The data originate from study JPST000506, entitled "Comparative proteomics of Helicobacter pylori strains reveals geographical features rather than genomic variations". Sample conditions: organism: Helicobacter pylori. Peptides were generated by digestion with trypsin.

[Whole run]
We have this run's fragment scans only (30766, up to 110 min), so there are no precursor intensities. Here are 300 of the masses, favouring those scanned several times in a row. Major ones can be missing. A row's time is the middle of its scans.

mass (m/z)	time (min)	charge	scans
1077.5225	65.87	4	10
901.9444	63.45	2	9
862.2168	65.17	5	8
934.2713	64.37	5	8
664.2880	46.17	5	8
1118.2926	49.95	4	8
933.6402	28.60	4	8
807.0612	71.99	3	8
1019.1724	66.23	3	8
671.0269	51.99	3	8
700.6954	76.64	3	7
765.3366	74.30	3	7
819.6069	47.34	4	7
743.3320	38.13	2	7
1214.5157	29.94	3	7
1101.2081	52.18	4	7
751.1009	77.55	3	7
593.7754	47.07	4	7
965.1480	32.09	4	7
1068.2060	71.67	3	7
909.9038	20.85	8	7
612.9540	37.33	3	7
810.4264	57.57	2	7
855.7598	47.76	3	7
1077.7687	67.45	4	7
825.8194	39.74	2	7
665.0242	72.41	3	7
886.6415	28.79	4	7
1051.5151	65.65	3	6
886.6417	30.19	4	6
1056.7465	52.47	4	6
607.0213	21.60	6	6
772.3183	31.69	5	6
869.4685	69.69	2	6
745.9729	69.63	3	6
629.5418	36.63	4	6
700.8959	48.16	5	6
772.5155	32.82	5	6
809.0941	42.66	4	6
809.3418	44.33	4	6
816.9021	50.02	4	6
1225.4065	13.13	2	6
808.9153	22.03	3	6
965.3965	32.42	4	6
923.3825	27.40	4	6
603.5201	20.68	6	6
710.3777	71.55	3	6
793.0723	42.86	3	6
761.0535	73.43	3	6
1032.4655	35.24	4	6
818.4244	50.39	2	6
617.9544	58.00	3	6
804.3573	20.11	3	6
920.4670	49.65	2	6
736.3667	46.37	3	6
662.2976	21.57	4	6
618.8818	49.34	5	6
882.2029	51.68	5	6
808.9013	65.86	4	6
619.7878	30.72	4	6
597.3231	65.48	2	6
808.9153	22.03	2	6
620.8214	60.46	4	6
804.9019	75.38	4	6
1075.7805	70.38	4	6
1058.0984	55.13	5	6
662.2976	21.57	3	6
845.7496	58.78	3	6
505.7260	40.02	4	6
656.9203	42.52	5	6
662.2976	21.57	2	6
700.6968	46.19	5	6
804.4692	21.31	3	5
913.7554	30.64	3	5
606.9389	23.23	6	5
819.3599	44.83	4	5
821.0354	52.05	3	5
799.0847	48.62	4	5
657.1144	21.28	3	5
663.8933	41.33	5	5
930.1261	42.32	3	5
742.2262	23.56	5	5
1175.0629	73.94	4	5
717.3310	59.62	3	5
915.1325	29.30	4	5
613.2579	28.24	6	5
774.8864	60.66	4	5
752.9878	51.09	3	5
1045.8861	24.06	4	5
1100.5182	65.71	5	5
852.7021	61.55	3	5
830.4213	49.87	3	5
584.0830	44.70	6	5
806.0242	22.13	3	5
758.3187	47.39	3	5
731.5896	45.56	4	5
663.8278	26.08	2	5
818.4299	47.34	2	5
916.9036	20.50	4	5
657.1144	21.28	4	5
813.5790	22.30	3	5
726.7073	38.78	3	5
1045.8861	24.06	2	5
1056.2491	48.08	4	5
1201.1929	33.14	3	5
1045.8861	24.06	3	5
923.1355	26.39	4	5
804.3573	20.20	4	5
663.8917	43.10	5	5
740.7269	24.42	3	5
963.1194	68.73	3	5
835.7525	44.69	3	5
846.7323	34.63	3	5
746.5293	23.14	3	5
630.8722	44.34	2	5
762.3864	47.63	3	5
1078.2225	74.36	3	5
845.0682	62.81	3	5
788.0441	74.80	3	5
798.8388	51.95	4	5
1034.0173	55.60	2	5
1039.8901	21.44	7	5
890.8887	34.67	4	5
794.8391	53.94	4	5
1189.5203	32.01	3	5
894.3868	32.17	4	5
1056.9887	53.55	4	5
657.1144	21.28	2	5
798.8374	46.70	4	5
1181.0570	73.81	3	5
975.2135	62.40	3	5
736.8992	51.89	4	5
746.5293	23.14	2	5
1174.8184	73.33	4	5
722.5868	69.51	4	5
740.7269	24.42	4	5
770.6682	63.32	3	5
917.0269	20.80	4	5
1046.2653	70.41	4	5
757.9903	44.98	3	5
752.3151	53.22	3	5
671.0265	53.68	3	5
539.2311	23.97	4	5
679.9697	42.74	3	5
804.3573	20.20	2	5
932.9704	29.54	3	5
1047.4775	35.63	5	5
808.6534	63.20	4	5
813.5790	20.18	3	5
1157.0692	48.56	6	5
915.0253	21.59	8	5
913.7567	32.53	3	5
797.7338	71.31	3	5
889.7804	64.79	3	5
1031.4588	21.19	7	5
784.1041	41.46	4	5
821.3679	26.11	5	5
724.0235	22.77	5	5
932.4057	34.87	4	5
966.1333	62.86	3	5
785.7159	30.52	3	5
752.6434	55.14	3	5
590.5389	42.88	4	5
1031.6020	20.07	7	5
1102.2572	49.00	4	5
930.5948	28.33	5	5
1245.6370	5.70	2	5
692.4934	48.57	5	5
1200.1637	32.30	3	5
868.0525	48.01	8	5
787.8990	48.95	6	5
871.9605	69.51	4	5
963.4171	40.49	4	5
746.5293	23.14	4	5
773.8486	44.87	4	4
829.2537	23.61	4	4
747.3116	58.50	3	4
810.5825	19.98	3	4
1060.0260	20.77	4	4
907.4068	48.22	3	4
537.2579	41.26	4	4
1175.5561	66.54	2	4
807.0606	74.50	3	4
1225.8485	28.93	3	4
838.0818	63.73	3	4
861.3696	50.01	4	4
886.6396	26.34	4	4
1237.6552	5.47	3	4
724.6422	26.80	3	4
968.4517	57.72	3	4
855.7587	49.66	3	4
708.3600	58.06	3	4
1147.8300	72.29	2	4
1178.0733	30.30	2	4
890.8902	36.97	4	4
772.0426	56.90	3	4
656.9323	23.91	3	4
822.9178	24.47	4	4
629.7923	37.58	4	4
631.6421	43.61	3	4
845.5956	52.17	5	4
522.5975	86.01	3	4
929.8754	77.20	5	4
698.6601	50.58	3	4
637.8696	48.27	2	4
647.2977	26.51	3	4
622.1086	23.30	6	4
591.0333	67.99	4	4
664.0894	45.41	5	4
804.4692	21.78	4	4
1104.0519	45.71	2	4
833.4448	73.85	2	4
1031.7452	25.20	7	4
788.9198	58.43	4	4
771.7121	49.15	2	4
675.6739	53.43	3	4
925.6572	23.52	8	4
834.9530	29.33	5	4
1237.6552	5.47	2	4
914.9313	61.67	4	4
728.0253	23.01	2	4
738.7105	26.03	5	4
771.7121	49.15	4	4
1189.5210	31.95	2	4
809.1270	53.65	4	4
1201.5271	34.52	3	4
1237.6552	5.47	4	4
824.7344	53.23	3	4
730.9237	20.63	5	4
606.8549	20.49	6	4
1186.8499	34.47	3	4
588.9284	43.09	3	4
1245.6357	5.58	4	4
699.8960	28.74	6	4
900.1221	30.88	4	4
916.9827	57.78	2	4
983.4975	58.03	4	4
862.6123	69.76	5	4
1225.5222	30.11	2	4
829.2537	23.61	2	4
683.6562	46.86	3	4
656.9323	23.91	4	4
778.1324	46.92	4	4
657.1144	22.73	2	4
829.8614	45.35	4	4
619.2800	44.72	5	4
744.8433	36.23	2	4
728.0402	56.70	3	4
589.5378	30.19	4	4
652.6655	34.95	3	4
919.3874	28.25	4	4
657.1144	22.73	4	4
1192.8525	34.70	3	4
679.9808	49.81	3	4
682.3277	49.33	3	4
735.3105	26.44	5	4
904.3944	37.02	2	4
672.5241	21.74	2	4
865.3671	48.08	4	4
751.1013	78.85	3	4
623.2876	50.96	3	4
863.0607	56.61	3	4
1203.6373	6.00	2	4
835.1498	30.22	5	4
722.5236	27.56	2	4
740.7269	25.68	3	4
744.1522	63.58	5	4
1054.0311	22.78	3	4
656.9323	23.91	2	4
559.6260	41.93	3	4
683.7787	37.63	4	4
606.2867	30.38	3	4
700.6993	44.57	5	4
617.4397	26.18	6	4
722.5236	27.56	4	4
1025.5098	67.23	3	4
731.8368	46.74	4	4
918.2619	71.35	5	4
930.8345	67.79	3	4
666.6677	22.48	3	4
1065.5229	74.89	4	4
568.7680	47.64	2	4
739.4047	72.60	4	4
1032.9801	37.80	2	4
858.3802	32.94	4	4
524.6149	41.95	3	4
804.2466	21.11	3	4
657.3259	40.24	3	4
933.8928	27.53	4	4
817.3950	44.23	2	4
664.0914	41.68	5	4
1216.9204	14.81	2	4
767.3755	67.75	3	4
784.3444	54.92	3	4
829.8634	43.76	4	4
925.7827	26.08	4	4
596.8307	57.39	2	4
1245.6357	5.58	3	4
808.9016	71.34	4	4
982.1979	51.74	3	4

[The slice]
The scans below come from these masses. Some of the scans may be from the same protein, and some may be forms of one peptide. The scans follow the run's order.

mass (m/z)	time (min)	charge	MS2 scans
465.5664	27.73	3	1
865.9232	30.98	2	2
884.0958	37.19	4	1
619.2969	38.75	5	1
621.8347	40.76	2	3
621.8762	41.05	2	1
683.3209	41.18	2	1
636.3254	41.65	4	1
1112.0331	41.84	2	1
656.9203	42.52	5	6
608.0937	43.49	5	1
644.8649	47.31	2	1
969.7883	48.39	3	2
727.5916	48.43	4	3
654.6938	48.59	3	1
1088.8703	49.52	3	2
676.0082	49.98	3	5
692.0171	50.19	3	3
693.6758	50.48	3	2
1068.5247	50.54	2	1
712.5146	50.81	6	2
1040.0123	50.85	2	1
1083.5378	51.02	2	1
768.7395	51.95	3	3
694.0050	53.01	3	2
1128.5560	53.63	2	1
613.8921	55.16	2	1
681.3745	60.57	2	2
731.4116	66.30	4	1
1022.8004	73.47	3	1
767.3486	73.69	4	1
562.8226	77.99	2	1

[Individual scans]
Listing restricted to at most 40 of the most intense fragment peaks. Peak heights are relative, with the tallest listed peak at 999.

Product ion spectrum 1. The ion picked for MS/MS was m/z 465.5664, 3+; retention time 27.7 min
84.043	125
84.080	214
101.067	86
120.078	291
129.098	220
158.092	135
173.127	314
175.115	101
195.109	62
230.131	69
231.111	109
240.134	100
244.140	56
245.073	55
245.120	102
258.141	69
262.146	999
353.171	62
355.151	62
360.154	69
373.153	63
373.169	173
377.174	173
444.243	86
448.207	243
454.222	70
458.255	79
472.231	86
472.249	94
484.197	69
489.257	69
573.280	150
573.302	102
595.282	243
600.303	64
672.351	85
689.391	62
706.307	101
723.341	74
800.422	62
Leading candidate: SIKEDVQFADSR - 0.90
Protein: Urease subunit beta (ureB, P69996)
Marked peaks: 84.043 is immonium E-H2O, 84.080 is immonium K-NH3, 101.067 is immonium Q, 120.078 is immonium F, 158.092 is y1-NH3, 173.127 is a2, 175.115 is y1, 240.134 is int KE-H2O, 244.140 is y2-H2O, 245.073 is int ED, 245.120 is y2-NH3, 258.141 is int KE, 262.146 is y2, 353.171 is y6-H2O^2, 360.154 is y3-NH3, 373.169 is int KED, 377.174 is y3, 448.207 is y4, 458.255 is b4, 472.231 is int KEDV, 573.280 is b5, 595.282 is y5, 672.351 is b6, 706.307 is y6-NH3, 723.341 is y6, 800.422 is b7

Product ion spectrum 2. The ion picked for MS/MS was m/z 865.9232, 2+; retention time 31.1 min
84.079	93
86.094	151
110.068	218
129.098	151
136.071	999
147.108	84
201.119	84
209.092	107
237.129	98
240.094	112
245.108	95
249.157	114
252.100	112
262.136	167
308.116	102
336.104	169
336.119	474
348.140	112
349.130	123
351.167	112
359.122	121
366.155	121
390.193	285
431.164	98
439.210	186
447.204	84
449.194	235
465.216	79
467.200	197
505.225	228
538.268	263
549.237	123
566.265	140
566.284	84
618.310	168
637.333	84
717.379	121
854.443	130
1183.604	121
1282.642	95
Leading candidate: DGYIVTNNHVIDGADK - 0.99
Protein: Do family serine endopeptidase (RGC53_04820, A0AAP9ADB9)
Marked peaks: 84.079 is immonium K-NH3, 86.094 is immonium L/I, 147.108 is y1, 245.108 is y2-NH3, 262.136 is y2, 308.116 is a3, 336.119 is b3, 359.122 is int DGAD, 366.155 is int NNH, 390.193 is y4, 449.194 is b4, 465.216 is int NNHV, 467.200 is int TNNH, 505.225 is y5, 618.310 is y6, 717.379 is y7, 854.443 is y8, 1183.604 is y11, 1282.642 is y12

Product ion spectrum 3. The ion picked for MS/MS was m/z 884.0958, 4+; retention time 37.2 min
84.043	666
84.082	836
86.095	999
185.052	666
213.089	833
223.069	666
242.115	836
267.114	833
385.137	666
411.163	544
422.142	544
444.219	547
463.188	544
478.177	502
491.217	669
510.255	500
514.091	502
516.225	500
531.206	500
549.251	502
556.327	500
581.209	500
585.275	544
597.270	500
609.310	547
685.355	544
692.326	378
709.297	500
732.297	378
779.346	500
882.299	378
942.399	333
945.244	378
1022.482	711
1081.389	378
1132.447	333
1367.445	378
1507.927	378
Leading candidate: no reliable match

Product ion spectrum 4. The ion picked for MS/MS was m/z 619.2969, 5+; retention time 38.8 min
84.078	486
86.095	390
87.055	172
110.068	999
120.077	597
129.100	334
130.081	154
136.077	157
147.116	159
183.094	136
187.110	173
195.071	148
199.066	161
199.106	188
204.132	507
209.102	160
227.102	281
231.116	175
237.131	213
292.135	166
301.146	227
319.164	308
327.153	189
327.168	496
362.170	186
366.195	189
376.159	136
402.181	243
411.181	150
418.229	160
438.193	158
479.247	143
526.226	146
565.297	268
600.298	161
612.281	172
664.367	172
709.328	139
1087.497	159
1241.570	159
Leading candidate: [Carbamidomethyl]-KDMQFNDTTAHIEVNPETYHVFVDGK - 0.15 / KDMQFNDTTAHIEVNPETYH[Carbamidomethyl]VFVDGK - 0.05 / KDMQFNDTTAH[Carbamidomethyl]IEVNPETYHVFVDGK - 0.05
These differ only in where the modification sits.
Protein: Urease subunit beta (ureB, P69996), if the peptide is right
Marked peaks (top candidate): 84.078 is immonium K-NH3, 86.095 is immonium L/I, 87.055 is immonium N, 129.100 is y1-H2O, 136.077 is immonium Y, 147.116 is y1, 187.110 is y2-NH3, 204.132 is y2, 301.146 is b2, 319.164 is y3, 362.170 is int FVD, 402.181 is b6-H2O^2, 411.181 is b6^2, 418.229 is y4, 565.297 is y5, 664.367 is y6

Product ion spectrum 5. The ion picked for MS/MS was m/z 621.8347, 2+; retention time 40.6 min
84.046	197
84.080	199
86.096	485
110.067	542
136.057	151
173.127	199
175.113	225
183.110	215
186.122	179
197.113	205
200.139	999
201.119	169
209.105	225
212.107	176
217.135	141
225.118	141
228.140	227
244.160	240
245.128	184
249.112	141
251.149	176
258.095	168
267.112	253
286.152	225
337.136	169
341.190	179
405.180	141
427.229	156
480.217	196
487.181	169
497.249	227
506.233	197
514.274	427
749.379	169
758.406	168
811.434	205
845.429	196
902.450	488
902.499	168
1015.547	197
Leading candidate: NLIGSMLPNQR - 0.99
Protein: Do family serine endopeptidase (RGC53_04820, A0AAP9ADB9)
Marked peaks: 84.046 is immonium Q-NH3, 86.096 is immonium L/I, 175.113 is y1, 200.139 is a2, 212.107 is int PN, 217.135 is int ML-CO, 228.140 is b2, 245.128 is int ML, 286.152 is y2-NH3, 497.249 is y4-NH3, 514.274 is y4, 758.406 is y6, 845.429 is y7, 902.450 is y8, 1015.547 is y9

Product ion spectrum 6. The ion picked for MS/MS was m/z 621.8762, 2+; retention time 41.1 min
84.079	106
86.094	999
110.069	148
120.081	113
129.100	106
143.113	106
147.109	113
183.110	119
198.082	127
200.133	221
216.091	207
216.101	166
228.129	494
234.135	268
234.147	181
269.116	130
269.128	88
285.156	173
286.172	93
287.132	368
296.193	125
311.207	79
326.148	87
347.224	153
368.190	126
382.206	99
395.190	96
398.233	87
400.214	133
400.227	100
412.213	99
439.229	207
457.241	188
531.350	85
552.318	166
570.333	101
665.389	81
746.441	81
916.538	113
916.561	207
Leading candidate: GGLVGINTAIISK - 0.99
Protein: Do family serine endopeptidase (RGC53_04820, A0AAP9ADB9)
Marked peaks: 84.079 is immonium K-NH3, 86.094 is immonium L/I, 129.100 is y1-H2O, 147.109 is y1, 200.133 is a3, 228.129 is b3, 234.147 is y2, 285.156 is int GIN, 286.172 is int TAI, 287.132 is int NTA, 347.224 is y3, 400.214 is int INTA, 531.350 is y5, 746.441 is y7, 916.538 is y9

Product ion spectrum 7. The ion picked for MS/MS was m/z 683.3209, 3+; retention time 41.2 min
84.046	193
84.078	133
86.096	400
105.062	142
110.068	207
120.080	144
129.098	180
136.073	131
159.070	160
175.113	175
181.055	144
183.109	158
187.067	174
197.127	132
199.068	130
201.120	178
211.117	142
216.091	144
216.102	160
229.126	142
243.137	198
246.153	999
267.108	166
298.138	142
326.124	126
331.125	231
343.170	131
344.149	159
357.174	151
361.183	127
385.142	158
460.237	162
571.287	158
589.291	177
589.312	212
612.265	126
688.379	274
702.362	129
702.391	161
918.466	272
Leading candidate: DATDNLEGVSQSELEVDAR - 0.90
Protein: Ribonucleoside-diphosphate reductase subunit alpha (nrdA, Q9ZLF9)
Marked peaks: 84.046 is immonium E-H2O, 86.096 is immonium L/I, 159.070 is a2, 175.113 is y1, 187.067 is b2, 229.126 is y2-NH3, 246.153 is y2, 331.125 is int TDN, 343.170 is y3-H2O, 344.149 is y3-NH3, 357.174 is int NLE, 361.183 is y3, 385.142 is b4-H2O, 460.237 is y4, 571.287 is y5-H2O, 589.291 is y5, 612.265 is b6-H2O, 702.391 is y6, 918.466 is y8

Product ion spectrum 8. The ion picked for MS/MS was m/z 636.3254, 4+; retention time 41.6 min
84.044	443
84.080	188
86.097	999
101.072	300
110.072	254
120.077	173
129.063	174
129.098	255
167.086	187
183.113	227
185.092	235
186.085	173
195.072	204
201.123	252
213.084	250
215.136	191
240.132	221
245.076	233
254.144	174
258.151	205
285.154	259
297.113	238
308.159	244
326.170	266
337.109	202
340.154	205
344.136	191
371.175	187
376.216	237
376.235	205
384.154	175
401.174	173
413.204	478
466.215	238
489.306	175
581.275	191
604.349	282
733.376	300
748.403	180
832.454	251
Leading candidate: ETISAQNGAQGQLNGLQVEDLTQK - 0.60
Protein: Do family serine endopeptidase (RGC53_04820, A0AAP9ADB9), if the peptide is right
Marked peaks: 84.044 is immonium E-H2O, 84.080 is immonium K-NH3, 86.097 is immonium L/I, 101.072 is immonium Q, 213.084 is b2-H2O, 258.151 is y2-NH3, 285.154 is int LNG, 326.170 is b3-H2O, 371.175 is int AQNG, 376.216 is y3, 401.174 is int SAQN, 413.204 is b4-H2O, 489.306 is y4, 604.349 is y5, 733.376 is y6, 832.454 is y7

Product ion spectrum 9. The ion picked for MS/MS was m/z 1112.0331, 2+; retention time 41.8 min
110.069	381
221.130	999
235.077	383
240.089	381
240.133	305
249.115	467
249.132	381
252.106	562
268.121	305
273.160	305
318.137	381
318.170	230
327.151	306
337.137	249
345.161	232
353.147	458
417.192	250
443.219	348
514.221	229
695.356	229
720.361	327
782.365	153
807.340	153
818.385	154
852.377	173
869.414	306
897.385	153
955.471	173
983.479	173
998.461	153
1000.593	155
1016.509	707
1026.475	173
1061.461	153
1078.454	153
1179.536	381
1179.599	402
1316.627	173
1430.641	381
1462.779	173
Leading candidate: TFVASSVTNHYFSSASQSFR - 0.90
Protein: HomB (homB, B6RSE8)
Marked peaks: 110.069 is immonium H, 221.130 is a2, 249.115 is b2, 252.106 is int NH, 695.356 is y6, 782.365 is y7, 807.340 is y14-NH3^2, 852.377 is y8-NH3, 869.414 is y8, 998.461 is y9-H2O, 1016.509 is y9, 1026.475 is b10-H2O, 1061.461 is y19^2, 1179.536 is y10, 1316.627 is y11, 1430.641 is y12

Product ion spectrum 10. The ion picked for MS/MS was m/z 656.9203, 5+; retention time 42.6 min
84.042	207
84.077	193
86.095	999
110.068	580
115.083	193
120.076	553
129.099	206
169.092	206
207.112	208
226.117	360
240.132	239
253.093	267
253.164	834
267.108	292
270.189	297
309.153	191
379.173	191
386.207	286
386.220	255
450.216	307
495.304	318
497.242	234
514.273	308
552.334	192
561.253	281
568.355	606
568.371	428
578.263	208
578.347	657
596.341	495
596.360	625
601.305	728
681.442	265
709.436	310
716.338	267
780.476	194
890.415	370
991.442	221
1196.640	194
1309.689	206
Leading candidate: IRPQTIAAEDTLHDM[Oxidation]GIFSITSSDSQAM[Oxidation]GR - 0.90
Protein: Urease subunit beta (ureB, P69996)
Marked peaks: 84.042 is immonium E-H2O, 86.095 is immonium L/I, 110.068 is immonium H, 226.117 is int PQ, 253.093 is int HD, 253.164 is b2-NH3, 270.189 is b2, 379.173 is y3, 386.220 is y4-CH4SO, 450.216 is y4, 495.304 is b4, 514.273 is y5-CH4SO, 561.253 is y5-NH3, 568.355 is a5, 578.263 is y5, 578.347 is b5-H2O, 596.360 is b5, 601.305 is y6-CH4SO, 681.442 is a6, 709.436 is b6, 716.338 is y7-CH4SO, 780.476 is b7, 991.442 is y10-CH4SO, 1196.640 is b11, 1309.689 is b12

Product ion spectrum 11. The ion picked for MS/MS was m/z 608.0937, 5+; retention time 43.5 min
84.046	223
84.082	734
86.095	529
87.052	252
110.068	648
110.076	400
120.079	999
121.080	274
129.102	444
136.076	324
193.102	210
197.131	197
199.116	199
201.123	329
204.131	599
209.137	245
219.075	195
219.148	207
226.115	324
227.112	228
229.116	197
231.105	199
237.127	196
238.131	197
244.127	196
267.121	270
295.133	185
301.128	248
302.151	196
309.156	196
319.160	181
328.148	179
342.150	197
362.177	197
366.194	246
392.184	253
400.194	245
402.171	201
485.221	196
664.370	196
Leading candidate: KDMQFNDTTAHIEVNPETYHVFVDGK picked at isotope +1 - 0.50
Protein: Urease subunit beta (ureB, P69996), if the peptide is right
Marked peaks: 84.046 is immonium E-H2O, 84.082 is immonium K-NH3, 86.095 is immonium L/I, 120.079 is immonium F, 121.080 is immonium F+i, 129.102 is y1-H2O, 136.076 is immonium Y, 204.131 is y2, 226.115 is b2-H2O, 244.127 is b2, 319.160 is y3, 328.148 is int PET, 362.177 is int FVD, 400.194 is int YHV, 402.171 is int TYH, 485.221 is b4-H2O, 664.370 is y6

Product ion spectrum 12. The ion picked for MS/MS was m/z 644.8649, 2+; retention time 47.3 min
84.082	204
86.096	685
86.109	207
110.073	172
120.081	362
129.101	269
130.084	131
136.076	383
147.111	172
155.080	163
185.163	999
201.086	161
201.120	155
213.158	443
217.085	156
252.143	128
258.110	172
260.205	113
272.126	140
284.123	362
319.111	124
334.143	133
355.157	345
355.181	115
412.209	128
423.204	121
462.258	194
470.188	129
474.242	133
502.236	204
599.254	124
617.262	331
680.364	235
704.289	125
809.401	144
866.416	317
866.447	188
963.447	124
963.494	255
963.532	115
Leading candidate: IVLPGEAFDSLK - 0.99
Protein: HomB (homB, B6RSE8)
Marked peaks: 84.082 is immonium K-NH3, 86.096 is immonium L/I, 120.081 is immonium F, 129.101 is y1-H2O, 130.084 is y1-NH3, 147.111 is y1, 155.080 is int PG, 185.163 is a2, 201.086 is int EA, 201.120 is int SL, 213.158 is b2, 258.110 is int GEA, 260.205 is y2, 284.123 is int PGE, 334.143 is int AFD, 355.157 is int PGEA, 462.258 is y4, 502.236 is int PGEAF, 617.262 is int PGEAFD, 680.364 is y6, 809.401 is y7, 866.416 is y8, 963.494 is y9

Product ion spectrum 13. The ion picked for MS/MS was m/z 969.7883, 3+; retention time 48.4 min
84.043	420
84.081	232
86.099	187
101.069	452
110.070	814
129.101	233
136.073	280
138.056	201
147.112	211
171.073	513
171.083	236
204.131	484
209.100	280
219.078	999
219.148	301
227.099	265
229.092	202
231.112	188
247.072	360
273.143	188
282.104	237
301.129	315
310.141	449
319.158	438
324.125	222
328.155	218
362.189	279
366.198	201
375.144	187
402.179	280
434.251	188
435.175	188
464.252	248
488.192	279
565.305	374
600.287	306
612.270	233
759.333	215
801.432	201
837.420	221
Leading candidate: DMQFNDTTAHIEVNPETYHVFVDGK - 0.90
Protein: Urease subunit beta (ureB, P69996)
Marked peaks: 84.043 is immonium E-H2O, 84.081 is immonium K-NH3, 86.099 is immonium L/I, 101.069 is immonium Q, 110.070 is immonium H, 129.101 is y1-H2O, 136.073 is immonium Y, 147.112 is y1, 204.131 is y2, 219.078 is a2, 247.072 is b2, 319.158 is y3, 375.144 is b3, 402.179 is int TYH, 565.305 is y5, 801.432 is y7

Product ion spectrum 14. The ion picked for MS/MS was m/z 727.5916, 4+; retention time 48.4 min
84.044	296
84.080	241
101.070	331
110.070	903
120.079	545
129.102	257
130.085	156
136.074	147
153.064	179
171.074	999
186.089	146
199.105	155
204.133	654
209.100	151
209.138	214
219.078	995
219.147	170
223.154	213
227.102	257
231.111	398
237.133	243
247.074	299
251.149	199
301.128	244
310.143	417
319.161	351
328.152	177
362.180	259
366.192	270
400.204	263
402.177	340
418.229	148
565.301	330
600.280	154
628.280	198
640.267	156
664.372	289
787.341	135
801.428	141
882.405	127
Same neutral mass as scan 13, in a different charge state and at about the same time. The peaks in common include that scan's b2, y2, y3, y5 and y7.
Leading candidate: DMQFNDTTAHIEVNPETYHVFVDGK - 0.90
Protein: Urease subunit beta (ureB, P69996)
Marked peaks: 84.044 is immonium E-H2O, 84.080 is immonium K-NH3, 101.070 is immonium Q, 110.070 is immonium H, 120.079 is immonium F, 129.102 is y1-H2O, 130.085 is y1-NH3, 136.074 is immonium Y, 199.105 is int PE-CO, 204.133 is y2, 209.100 is int AH, 209.138 is int HV-CO, 219.078 is a2, 223.154 is int HI-CO, 227.102 is int PE, 237.133 is int HV, 247.074 is b2, 251.149 is int HI, 301.128 is int YH, 310.143 is int PET-H2O, 319.161 is y3, 328.152 is int PET, 400.204 is int YHV, 402.177 is int TYH, 418.229 is y4, 565.301 is y5, 628.280 is int PETYH, 664.372 is y6, 801.428 is y7

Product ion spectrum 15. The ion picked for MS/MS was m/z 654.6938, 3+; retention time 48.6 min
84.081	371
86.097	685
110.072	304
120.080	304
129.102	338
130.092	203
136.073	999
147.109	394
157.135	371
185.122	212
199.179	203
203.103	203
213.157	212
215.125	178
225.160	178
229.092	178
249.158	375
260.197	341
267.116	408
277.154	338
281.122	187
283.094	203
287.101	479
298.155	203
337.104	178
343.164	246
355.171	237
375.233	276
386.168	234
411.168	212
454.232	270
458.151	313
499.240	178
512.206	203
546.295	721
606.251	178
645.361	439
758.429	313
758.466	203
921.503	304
Leading candidate: AILTTENQGLYLVGNDLK - 0.90
Protein: Disulfide bond formation protein B (HGK51_02920, A0ABD7CBW6)
Marked peaks: 84.081 is immonium K-NH3, 86.097 is immonium L/I, 129.102 is y1-H2O, 136.073 is immonium Y, 147.109 is y1, 157.135 is a2, 185.122 is b2, 203.103 is int TT, 213.157 is int LV, 249.158 is int LY-CO, 260.197 is y2, 277.154 is int LY, 287.101 is int GND, 343.164 is int NDL, 375.233 is y3, 386.168 is int VGND, 546.295 is y5, 645.361 is y6, 758.429 is y7, 921.503 is y8

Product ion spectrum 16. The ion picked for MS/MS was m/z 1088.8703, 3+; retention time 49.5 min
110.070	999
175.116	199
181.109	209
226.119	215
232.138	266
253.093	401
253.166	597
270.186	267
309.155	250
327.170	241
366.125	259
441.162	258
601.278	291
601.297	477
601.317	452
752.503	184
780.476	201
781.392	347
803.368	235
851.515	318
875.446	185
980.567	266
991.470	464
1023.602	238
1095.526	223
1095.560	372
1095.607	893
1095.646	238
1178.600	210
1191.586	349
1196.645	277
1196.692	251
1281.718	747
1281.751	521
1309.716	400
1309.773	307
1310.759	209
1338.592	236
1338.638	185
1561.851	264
Against scan 10, this peptide measures about 15.98 Da lighter. Shared peaks include that scan's b2, b7, b11 and b12.
Leading candidate: IRPQTIAAEDTLHDMGIFSITSSDSQAM[Oxidation]GR - 0.70 / IRPQTIAAEDTLHDM[Oxidation]GIFSITSSDSQAMGR - 0.15
These differ only in where the modification sits.
Protein: Urease subunit beta (ureB, P69996)
Marked peaks (top candidate): 110.070 is immonium H, 175.116 is y1, 232.138 is y2, 253.166 is b2-NH3, 270.186 is b2, 309.155 is int PQT-H2O, 327.170 is int PQT, 441.162 is int HDMG, 601.317 is y6-CH4SO, 780.476 is b7, 781.392 is b14^2, 803.368 is y8-CH4SO, 851.515 is b8, 875.446 is b16^2, 980.567 is b9, 1095.560 is b10, 1178.600 is b11-H2O, 1196.645 is b11, 1281.718 is a12, 1309.716 is b12, 1338.638 is y13-CH4SO, 1561.851 is b14

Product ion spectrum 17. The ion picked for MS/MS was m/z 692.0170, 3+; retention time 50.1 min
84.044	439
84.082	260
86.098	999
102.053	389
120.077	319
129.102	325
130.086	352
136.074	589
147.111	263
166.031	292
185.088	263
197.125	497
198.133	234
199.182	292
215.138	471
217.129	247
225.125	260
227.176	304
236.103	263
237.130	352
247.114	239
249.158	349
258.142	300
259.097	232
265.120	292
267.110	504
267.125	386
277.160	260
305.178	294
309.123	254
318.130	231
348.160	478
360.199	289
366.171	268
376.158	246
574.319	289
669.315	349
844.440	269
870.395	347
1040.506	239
Leading candidate: TTYLLLEEAGINSETYEK - 0.90
Protein: a variant or close relative of NADH-quinone oxidoreductase subunit G (F7218_03820, A0A7K1P0K7)
Marked peaks: 84.044 is immonium E-H2O, 84.082 is immonium K-NH3, 86.098 is immonium L/I, 129.102 is y1-H2O, 130.086 is y1-NH3, 136.074 is immonium Y, 147.111 is y1, 258.142 is y2-H2O, 318.130 is int SET, 348.160 is b3-H2O, 366.171 is b3, 574.319 is b5-H2O, 669.315 is y5, 870.395 is y7, 1040.506 is y9

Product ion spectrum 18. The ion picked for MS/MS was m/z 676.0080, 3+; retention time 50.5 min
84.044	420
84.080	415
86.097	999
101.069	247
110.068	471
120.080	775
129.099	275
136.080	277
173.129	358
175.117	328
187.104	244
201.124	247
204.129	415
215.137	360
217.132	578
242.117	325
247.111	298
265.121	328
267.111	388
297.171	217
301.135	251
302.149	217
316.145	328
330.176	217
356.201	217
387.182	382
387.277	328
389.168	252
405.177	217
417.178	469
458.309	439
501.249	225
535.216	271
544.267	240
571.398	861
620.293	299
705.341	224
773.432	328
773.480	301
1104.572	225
Leading candidate: EYSATLVGTDSESDLAVIR - 0.90
Protein: Do family serine endopeptidase (RGC53_04820, A0AAP9ADB9)
Marked peaks: 84.044 is immonium E-H2O, 86.097 is immonium L/I, 175.117 is y1, 265.121 is a2, 387.277 is y3, 458.309 is y4, 544.267 is y10-NH3^2, 571.398 is y5, 773.432 is y7, 1104.572 is y10

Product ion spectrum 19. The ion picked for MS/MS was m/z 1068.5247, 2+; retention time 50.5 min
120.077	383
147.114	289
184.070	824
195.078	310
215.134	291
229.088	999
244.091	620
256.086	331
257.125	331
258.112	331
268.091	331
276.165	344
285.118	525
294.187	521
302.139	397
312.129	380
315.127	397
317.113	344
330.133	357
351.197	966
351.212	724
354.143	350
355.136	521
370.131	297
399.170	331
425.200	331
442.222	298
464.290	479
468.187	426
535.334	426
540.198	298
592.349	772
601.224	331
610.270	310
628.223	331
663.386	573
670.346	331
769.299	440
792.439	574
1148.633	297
Leading candidate: [Carbamidomethyl]-GNTSNDASLADQIEAGAIGFK - 0.75
Protein: a variant or close relative of Urease subunit beta (ureB, P69996), if the peptide is right
Marked peaks: 147.114 is y1, 229.088 is b2, 244.091 is int DQ, 258.112 is int EAG, 294.187 is y2, 302.139 is a3, 312.129 is b3-H2O, 315.127 is int ADQ, 317.113 is int SND, 330.133 is b3, 351.197 is y3, 399.170 is b4-H2O, 464.290 is y4, 535.334 is y5, 592.349 is y6, 628.223 is b6-H2O, 663.386 is y7, 792.439 is y8, 1148.633 is y11

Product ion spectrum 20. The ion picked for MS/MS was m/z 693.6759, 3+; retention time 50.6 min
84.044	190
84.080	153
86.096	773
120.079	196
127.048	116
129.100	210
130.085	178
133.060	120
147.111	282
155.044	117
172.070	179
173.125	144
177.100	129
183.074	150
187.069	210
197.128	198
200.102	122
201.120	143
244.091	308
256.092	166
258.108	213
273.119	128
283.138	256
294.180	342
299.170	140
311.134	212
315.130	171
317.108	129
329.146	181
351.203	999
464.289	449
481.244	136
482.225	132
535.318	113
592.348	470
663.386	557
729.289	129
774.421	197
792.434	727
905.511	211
Leading candidate: GNTSNDASLADQIEAGAIGFK - 0.99
Protein: a variant or close relative of Urease subunit beta (ureB, P69996)
Marked peaks: 84.044 is immonium E-H2O, 84.080 is immonium K-NH3, 86.096 is immonium L/I, 120.079 is immonium F, 129.100 is y1-H2O, 130.085 is y1-NH3, 147.111 is y1, 155.044 is b2-NH3, 172.070 is b2, 173.125 is int SL-CO, 187.069 is int DA, 200.102 is int AGA, 201.120 is int SL, 244.091 is int DQ, 256.092 is b3-NH3, 258.108 is int EAG, 273.119 is b3, 294.180 is y2, 299.170 is int GAIG, 315.130 is int ADQ, 317.108 is int SND, 329.146 is int EAGA, 351.203 is y3, 464.289 is y4, 535.318 is y5, 592.348 is y6, 663.386 is y7, 729.289 is b8-H2O, 774.421 is y8-H2O, 792.434 is y8, 905.511 is y9

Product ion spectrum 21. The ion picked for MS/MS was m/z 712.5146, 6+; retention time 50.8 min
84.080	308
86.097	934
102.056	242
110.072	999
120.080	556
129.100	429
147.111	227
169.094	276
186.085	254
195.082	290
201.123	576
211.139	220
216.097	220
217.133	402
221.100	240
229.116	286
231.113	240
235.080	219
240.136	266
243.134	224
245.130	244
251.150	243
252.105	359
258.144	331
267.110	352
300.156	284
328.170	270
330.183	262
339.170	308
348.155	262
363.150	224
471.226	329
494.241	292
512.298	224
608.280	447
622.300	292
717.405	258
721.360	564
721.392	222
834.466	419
Leading candidate: VAGEHNILPASTNPTIPFTVNTEAEHMDMLMVC[Carbamidomethyl]HHLDK - 0.60
Protein: Urease subunit beta (ureB, P69996), if the peptide is right
Marked peaks: 84.080 is immonium K-NH3, 86.097 is immonium L/I, 102.056 is immonium E, 110.072 is immonium H, 120.080 is immonium F, 129.100 is y1-H2O, 147.111 is y1, 339.170 is b4-H2O, 471.226 is int PASTN, 494.241 is b5, 512.298 is y4, 608.280 is b6, 721.360 is b7, 834.466 is b8

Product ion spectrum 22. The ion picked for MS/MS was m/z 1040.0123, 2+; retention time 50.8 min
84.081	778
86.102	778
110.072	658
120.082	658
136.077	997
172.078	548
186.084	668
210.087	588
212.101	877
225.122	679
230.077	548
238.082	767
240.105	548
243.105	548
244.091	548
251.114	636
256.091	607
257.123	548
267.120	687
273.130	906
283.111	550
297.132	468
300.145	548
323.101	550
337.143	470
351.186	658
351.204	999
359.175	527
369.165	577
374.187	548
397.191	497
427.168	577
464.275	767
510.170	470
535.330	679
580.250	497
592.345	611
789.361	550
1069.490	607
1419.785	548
Same neutral mass as scan 20, at another charge and at about the same time. Recurring here: scan 20's y3, y5 and y6.
Leading candidate: GNTSNDASLADQIEAGAIGFK - 0.90
Protein: a variant or close relative of Urease subunit beta (ureB, P69996)
Marked peaks: 84.081 is immonium K-NH3, 120.082 is immonium F, 172.078 is b2, 256.091 is b3-NH3, 273.130 is b3, 351.204 is y3, 464.275 is y4, 535.330 is y5, 592.345 is y6, 1419.785 is y14

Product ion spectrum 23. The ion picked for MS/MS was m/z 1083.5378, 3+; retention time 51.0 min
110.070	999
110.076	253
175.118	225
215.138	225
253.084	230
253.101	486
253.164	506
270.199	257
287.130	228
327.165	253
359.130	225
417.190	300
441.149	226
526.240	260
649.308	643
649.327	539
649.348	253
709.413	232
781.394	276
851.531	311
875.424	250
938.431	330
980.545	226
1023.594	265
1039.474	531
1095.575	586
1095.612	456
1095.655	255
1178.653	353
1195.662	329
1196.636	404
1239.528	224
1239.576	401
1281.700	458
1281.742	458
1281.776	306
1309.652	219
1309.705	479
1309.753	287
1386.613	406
Leading candidate: IRPQTIAAEDTLHDMGIFSITSSDSQAMGR - 0.99
Protein: Urease subunit beta (ureB, P69996)
Marked peaks: 110.070 is immonium H, 175.118 is y1, 215.138 is int TI, 253.164 is b2-NH3, 270.199 is b2, 287.130 is int SQA, 327.165 is int PQT, 417.190 is y4-NH3, 441.149 is int HDMG, 649.308 is y6, 709.413 is b6, 781.394 is b14^2, 851.531 is b8, 875.424 is b16^2, 938.431 is y9, 980.545 is b9, 1039.474 is y10, 1095.575 is b10, 1178.653 is b11-H2O, 1196.636 is b11, 1239.576 is y12, 1281.700 is a12, 1309.705 is b12, 1386.613 is y13

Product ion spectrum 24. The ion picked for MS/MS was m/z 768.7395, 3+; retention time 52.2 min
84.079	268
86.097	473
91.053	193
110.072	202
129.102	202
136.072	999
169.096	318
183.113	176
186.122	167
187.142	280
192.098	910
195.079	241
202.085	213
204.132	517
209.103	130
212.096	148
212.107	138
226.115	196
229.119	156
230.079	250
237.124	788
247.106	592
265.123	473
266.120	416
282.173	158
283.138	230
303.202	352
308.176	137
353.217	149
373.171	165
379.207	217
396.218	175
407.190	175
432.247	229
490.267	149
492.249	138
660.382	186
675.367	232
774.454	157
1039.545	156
Leading candidate: YTINPAIAHGISEYVGSVEVGK - 0.90
Protein: Urease subunit beta (ureB, P69996)
Marked peaks: 84.079 is immonium K-NH3, 86.097 is immonium L/I, 110.072 is immonium H, 129.102 is y1-H2O, 136.072 is a1, 169.096 is int PA, 186.122 is y2-H2O, 204.132 is y2, 209.103 is int AH, 212.107 is int NP, 229.119 is int VE, 237.124 is a2, 247.106 is b2-H2O, 265.123 is b2, 283.138 is int NPA, 303.202 is y3, 308.176 is int HGI, 353.217 is int PAIA, 373.171 is int GSVE, 379.207 is y8-NH3^2, 407.190 is int YVGS, 432.247 is y4, 492.249 is b4, 675.367 is y7, 774.454 is y8

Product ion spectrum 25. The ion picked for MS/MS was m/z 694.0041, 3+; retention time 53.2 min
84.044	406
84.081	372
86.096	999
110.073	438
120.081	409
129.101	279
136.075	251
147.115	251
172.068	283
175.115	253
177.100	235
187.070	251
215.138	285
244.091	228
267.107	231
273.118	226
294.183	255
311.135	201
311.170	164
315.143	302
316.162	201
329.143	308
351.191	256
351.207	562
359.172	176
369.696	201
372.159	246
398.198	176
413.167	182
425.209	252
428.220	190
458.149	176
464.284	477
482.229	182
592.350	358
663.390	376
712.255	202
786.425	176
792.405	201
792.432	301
Leading candidate: GNTSDDASLADQIEAGAIGFK - 0.90
Protein: a variant or close relative of Urease subunit beta (ureB, P69996)
Marked peaks: 84.044 is immonium E-H2O, 84.081 is immonium K-NH3, 86.096 is immonium L/I, 120.081 is immonium F, 129.101 is y1-H2O, 147.115 is y1, 187.070 is int DA, 244.091 is int DQ, 273.118 is b3, 294.183 is y2, 329.143 is int EAGA, 351.207 is y3, 428.220 is int LADQ, 458.149 is b5-NH3, 464.284 is y4, 592.350 is y6, 663.390 is y7, 792.432 is y8

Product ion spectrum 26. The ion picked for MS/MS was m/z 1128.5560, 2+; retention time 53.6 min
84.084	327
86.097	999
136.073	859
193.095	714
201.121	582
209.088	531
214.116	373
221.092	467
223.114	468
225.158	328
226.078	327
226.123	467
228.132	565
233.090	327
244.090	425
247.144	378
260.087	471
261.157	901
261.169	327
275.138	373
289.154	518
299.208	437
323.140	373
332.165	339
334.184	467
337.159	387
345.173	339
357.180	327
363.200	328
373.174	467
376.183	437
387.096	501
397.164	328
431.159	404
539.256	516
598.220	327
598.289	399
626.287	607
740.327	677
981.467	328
Leading candidate: GYLGVGLQDLSGDLQNSYDNK - 0.90
Protein: Do family serine endopeptidase (RGC53_04820, A0AAP9ADB9)
Marked peaks: 84.084 is immonium K-NH3, 86.097 is immonium L/I, 136.073 is immonium Y, 193.095 is a2, 214.116 is int GVG, 221.092 is b2, 260.087 is int SGD, 261.157 is y2, 334.184 is b3, 357.180 is int LQD, 373.174 is b4-H2O, 376.183 is y3, 539.256 is y4, 626.287 is y5, 740.327 is y6, 981.467 is y8

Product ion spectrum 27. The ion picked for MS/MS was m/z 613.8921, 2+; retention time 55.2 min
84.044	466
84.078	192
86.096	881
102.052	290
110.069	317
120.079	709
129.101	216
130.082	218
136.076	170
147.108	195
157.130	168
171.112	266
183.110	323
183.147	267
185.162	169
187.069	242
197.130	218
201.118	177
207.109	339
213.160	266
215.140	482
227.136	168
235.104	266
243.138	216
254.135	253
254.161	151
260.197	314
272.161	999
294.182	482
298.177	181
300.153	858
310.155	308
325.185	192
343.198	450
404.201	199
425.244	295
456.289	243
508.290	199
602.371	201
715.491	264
Leading candidate: LGELVISALALK - 0.99
Protein: Disulfide bond formation protein B (HGK51_02920, A0ABD7CBW6)
Marked peaks: 84.044 is immonium E-H2O, 84.078 is immonium K-NH3, 86.096 is immonium L/I, 102.052 is immonium E, 129.101 is y1-H2O, 130.082 is y1-NH3, 147.108 is y1, 171.112 is b2, 260.197 is y2, 272.161 is a3, 300.153 is b3, 343.198 is int SALA, 602.371 is y6, 715.491 is y7

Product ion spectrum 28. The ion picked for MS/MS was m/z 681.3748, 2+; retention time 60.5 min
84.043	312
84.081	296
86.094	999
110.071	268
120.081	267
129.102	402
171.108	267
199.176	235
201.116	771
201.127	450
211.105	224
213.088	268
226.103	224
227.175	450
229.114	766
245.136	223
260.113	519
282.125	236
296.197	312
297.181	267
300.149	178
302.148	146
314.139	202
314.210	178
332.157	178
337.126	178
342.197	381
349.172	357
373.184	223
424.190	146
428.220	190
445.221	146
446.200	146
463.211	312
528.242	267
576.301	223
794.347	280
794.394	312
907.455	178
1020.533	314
Leading candidate: DLIIISMLNSDK - 0.99
Protein: Disulfide bond formation protein B (HGK51_02920, A0ABD7CBW6)
Marked peaks: 84.081 is immonium K-NH3, 86.094 is immonium L/I, 129.102 is y1-H2O, 199.176 is int LI-CO, 201.127 is a2, 211.105 is b2-H2O, 227.175 is int LI, 229.114 is b2, 245.136 is int ML, 314.210 is a3, 332.157 is y3-NH3, 342.197 is b3, 349.172 is y3, 446.200 is y4-NH3, 463.211 is y4, 576.301 is y5, 794.394 is y7, 907.455 is y8, 1020.533 is y9

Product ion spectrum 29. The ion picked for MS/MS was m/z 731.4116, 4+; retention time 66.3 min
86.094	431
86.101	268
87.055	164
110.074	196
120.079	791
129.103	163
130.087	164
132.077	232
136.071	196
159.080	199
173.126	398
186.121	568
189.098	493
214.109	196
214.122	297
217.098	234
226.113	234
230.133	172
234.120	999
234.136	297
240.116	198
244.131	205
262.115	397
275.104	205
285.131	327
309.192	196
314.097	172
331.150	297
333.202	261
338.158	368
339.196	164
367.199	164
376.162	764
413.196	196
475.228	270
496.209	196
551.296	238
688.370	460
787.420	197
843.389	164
Leading candidate: unknown

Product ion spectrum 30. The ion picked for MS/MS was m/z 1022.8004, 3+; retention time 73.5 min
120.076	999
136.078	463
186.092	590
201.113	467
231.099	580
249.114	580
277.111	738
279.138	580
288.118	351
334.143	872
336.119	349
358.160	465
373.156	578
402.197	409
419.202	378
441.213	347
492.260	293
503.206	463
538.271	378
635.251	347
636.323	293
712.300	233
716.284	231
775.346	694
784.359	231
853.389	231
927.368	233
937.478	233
Leading candidate: FEGYDLSDIMQGFGFVEENLTEC[Carbamidomethyl]THK - 0.60
Protein: a variant or close relative of NADH-quinone oxidoreductase subunit G (F7218_03820, A0A7K1P0K7), if the peptide is right
Marked peaks: 120.076 is a1, 136.078 is immonium Y, 249.114 is a2, 277.111 is b2, 334.143 is b3, 336.119 is int GYD, 358.160 is int VEE, 775.346 is y6, 927.368 is b8

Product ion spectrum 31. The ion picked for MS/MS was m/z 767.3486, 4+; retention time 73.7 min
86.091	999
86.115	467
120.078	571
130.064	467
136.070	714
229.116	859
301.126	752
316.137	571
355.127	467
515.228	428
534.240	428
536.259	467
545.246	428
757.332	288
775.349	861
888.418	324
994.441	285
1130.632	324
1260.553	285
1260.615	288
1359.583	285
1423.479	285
Leading candidate: FEGYDLSDIMQGFGFVEENLTEC[Carbamidomethyl]THK - 0.60
Protein: a variant or close relative of NADH-quinone oxidoreductase subunit G (F7218_03820, A0A7K1P0K7), if the peptide is right
Marked peaks: 120.078 is immonium F, 316.137 is b3-H2O, 545.246 is y4, 757.332 is y6-H2O, 775.349 is y6, 888.418 is y7, 1260.553 is y10, 1359.583 is y11

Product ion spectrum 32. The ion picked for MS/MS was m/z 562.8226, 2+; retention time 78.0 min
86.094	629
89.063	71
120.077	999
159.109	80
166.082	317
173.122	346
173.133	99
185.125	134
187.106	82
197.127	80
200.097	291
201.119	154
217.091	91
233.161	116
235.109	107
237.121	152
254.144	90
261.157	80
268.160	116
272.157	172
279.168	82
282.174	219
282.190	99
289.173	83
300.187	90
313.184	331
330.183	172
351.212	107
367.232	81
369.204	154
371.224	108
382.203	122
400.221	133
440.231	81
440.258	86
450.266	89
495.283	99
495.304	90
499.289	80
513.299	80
Leading candidate: VSLAQLFSIF - 0.99
Protein: Urease subunit beta (ureB, P69996)
Marked peaks: 86.094 is immonium L/I, 120.077 is immonium F, 159.109 is a2, 166.082 is y1, 187.106 is b2, 254.144 is int SLA-H2O, 261.157 is y2-H2O, 272.157 is int SLA, 279.168 is y2, 282.174 is b3-H2O, 300.187 is b3, 313.184 is int LAQ, 371.224 is b4, 400.221 is int SLAQ, 499.289 is b5

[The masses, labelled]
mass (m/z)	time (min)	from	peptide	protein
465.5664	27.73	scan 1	SIKEDVQFADSR	ureB
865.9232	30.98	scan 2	DGYIVTNNHVIDGADK	Do family serine endopeptidase (A0AAP9ADB9)
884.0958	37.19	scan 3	unlabelled	-
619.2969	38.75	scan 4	[Carbamidomethyl]-KDMQFNDTTAHIEVNPETYHVFVDGK (only a guess)	ureB, if the peptide is right
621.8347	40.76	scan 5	NLIGSMLPNQR	Do family serine endopeptidase (A0AAP9ADB9)
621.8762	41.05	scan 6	GGLVGINTAIISK	Do family serine endopeptidase (A0AAP9ADB9)
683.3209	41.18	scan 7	DATDNLEGVSQSELEVDAR	nrdA
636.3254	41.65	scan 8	ETISAQNGAQGQLNGLQVEDLTQK (uncertain)	Do family serine endopeptidase (A0AAP9ADB9), if the peptide is right
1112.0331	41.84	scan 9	TFVASSVTNHYFSSASQSFR	homB
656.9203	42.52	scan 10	IRPQTIAAEDTLHDM[Oxidation]GIFSITSSDSQAM[Oxidation]GR	ureB
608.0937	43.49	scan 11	KDMQFNDTTAHIEVNPETYHVFVDGK picked at isotope +1 (uncertain)	ureB, if the peptide is right
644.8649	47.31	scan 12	IVLPGEAFDSLK	homB
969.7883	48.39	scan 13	DMQFNDTTAHIEVNPETYHVFVDGK	ureB
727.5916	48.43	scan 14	DMQFNDTTAHIEVNPETYHVFVDGK	ureB
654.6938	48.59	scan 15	AILTTENQGLYLVGNDLK	Disulfide bond formation protein B (A0ABD7CBW6)
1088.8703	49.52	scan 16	IRPQTIAAEDTLHDMGIFSITSSDSQAM[Oxidation]GR (site uncertain)	ureB
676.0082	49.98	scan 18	EYSATLVGTDSESDLAVIR	Do family serine endopeptidase (A0AAP9ADB9)
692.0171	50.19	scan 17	TTYLLLEEAGINSETYEK	a variant or close relative of NADH-quinone oxidoreductase subunit G (A0A7K1P0K7)
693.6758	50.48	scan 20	GNTSNDASLADQIEAGAIGFK	a variant or close relative of ureB
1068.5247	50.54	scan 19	[Carbamidomethyl]-GNTSNDASLADQIEAGAIGFK (uncertain)	a variant or close relative of ureB, if the peptide is right
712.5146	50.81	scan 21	VAGEHNILPASTNPTIPFTVNTEAEHMDMLMVC[Carbamidomethyl]HHLDK (uncertain)	ureB, if the peptide is right
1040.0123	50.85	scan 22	GNTSNDASLADQIEAGAIGFK	a variant or close relative of ureB
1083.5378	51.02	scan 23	IRPQTIAAEDTLHDMGIFSITSSDSQAMGR	ureB
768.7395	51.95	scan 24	YTINPAIAHGISEYVGSVEVGK	ureB
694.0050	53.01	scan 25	GNTSDDASLADQIEAGAIGFK	a variant or close relative of ureB
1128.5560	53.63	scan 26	GYLGVGLQDLSGDLQNSYDNK	Do family serine endopeptidase (A0AAP9ADB9)
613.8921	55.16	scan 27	LGELVISALALK	Disulfide bond formation protein B (A0ABD7CBW6)
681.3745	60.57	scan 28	DLIIISMLNSDK	Disulfide bond formation protein B (A0ABD7CBW6)
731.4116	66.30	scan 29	unlabelled	-
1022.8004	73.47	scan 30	FEGYDLSDIMQGFGFVEENLTEC[Carbamidomethyl]THK (uncertain)	a variant or close relative of NADH-quinone oxidoreductase subunit G (A0A7K1P0K7), if the peptide is right
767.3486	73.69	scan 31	FEGYDLSDIMQGFGFVEENLTEC[Carbamidomethyl]THK (uncertain)	a variant or close relative of NADH-quinone oxidoreductase subunit G (A0A7K1P0K7), if the peptide is right
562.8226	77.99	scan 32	VSLAQLFSIF	ureB

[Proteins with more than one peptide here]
- Scans 1, 10, 13, 14, 16, 20, 22, 23, 24, 25 and 32: 7 peptides of Urease subunit beta (ureB, P69996) or of its close relatives. Scans 4, 11, 19 and 21 may belong here too.
- Scans 2, 5, 6, 18 and 26: 5 peptides of Do family serine endopeptidase (RGC53_04820, A0AAP9ADB9). These scans cover residues 109-124, 135-153, 231-243, 275-295 and 336-346 of its 476 residues. Scan 8 may belong here too.
- Scans 9 and 12: 2 peptides of HomB (homB, B6RSE8). These scans cover residues 134-145 and 479-498 of its 661 residues.
- Scans 15, 27 and 28: 3 peptides of Disulfide bond formation protein B (HGK51_02920, A0ABD7CBW6). These scans cover residues 262-279, 383-394 and 415-426 of its 490 residues.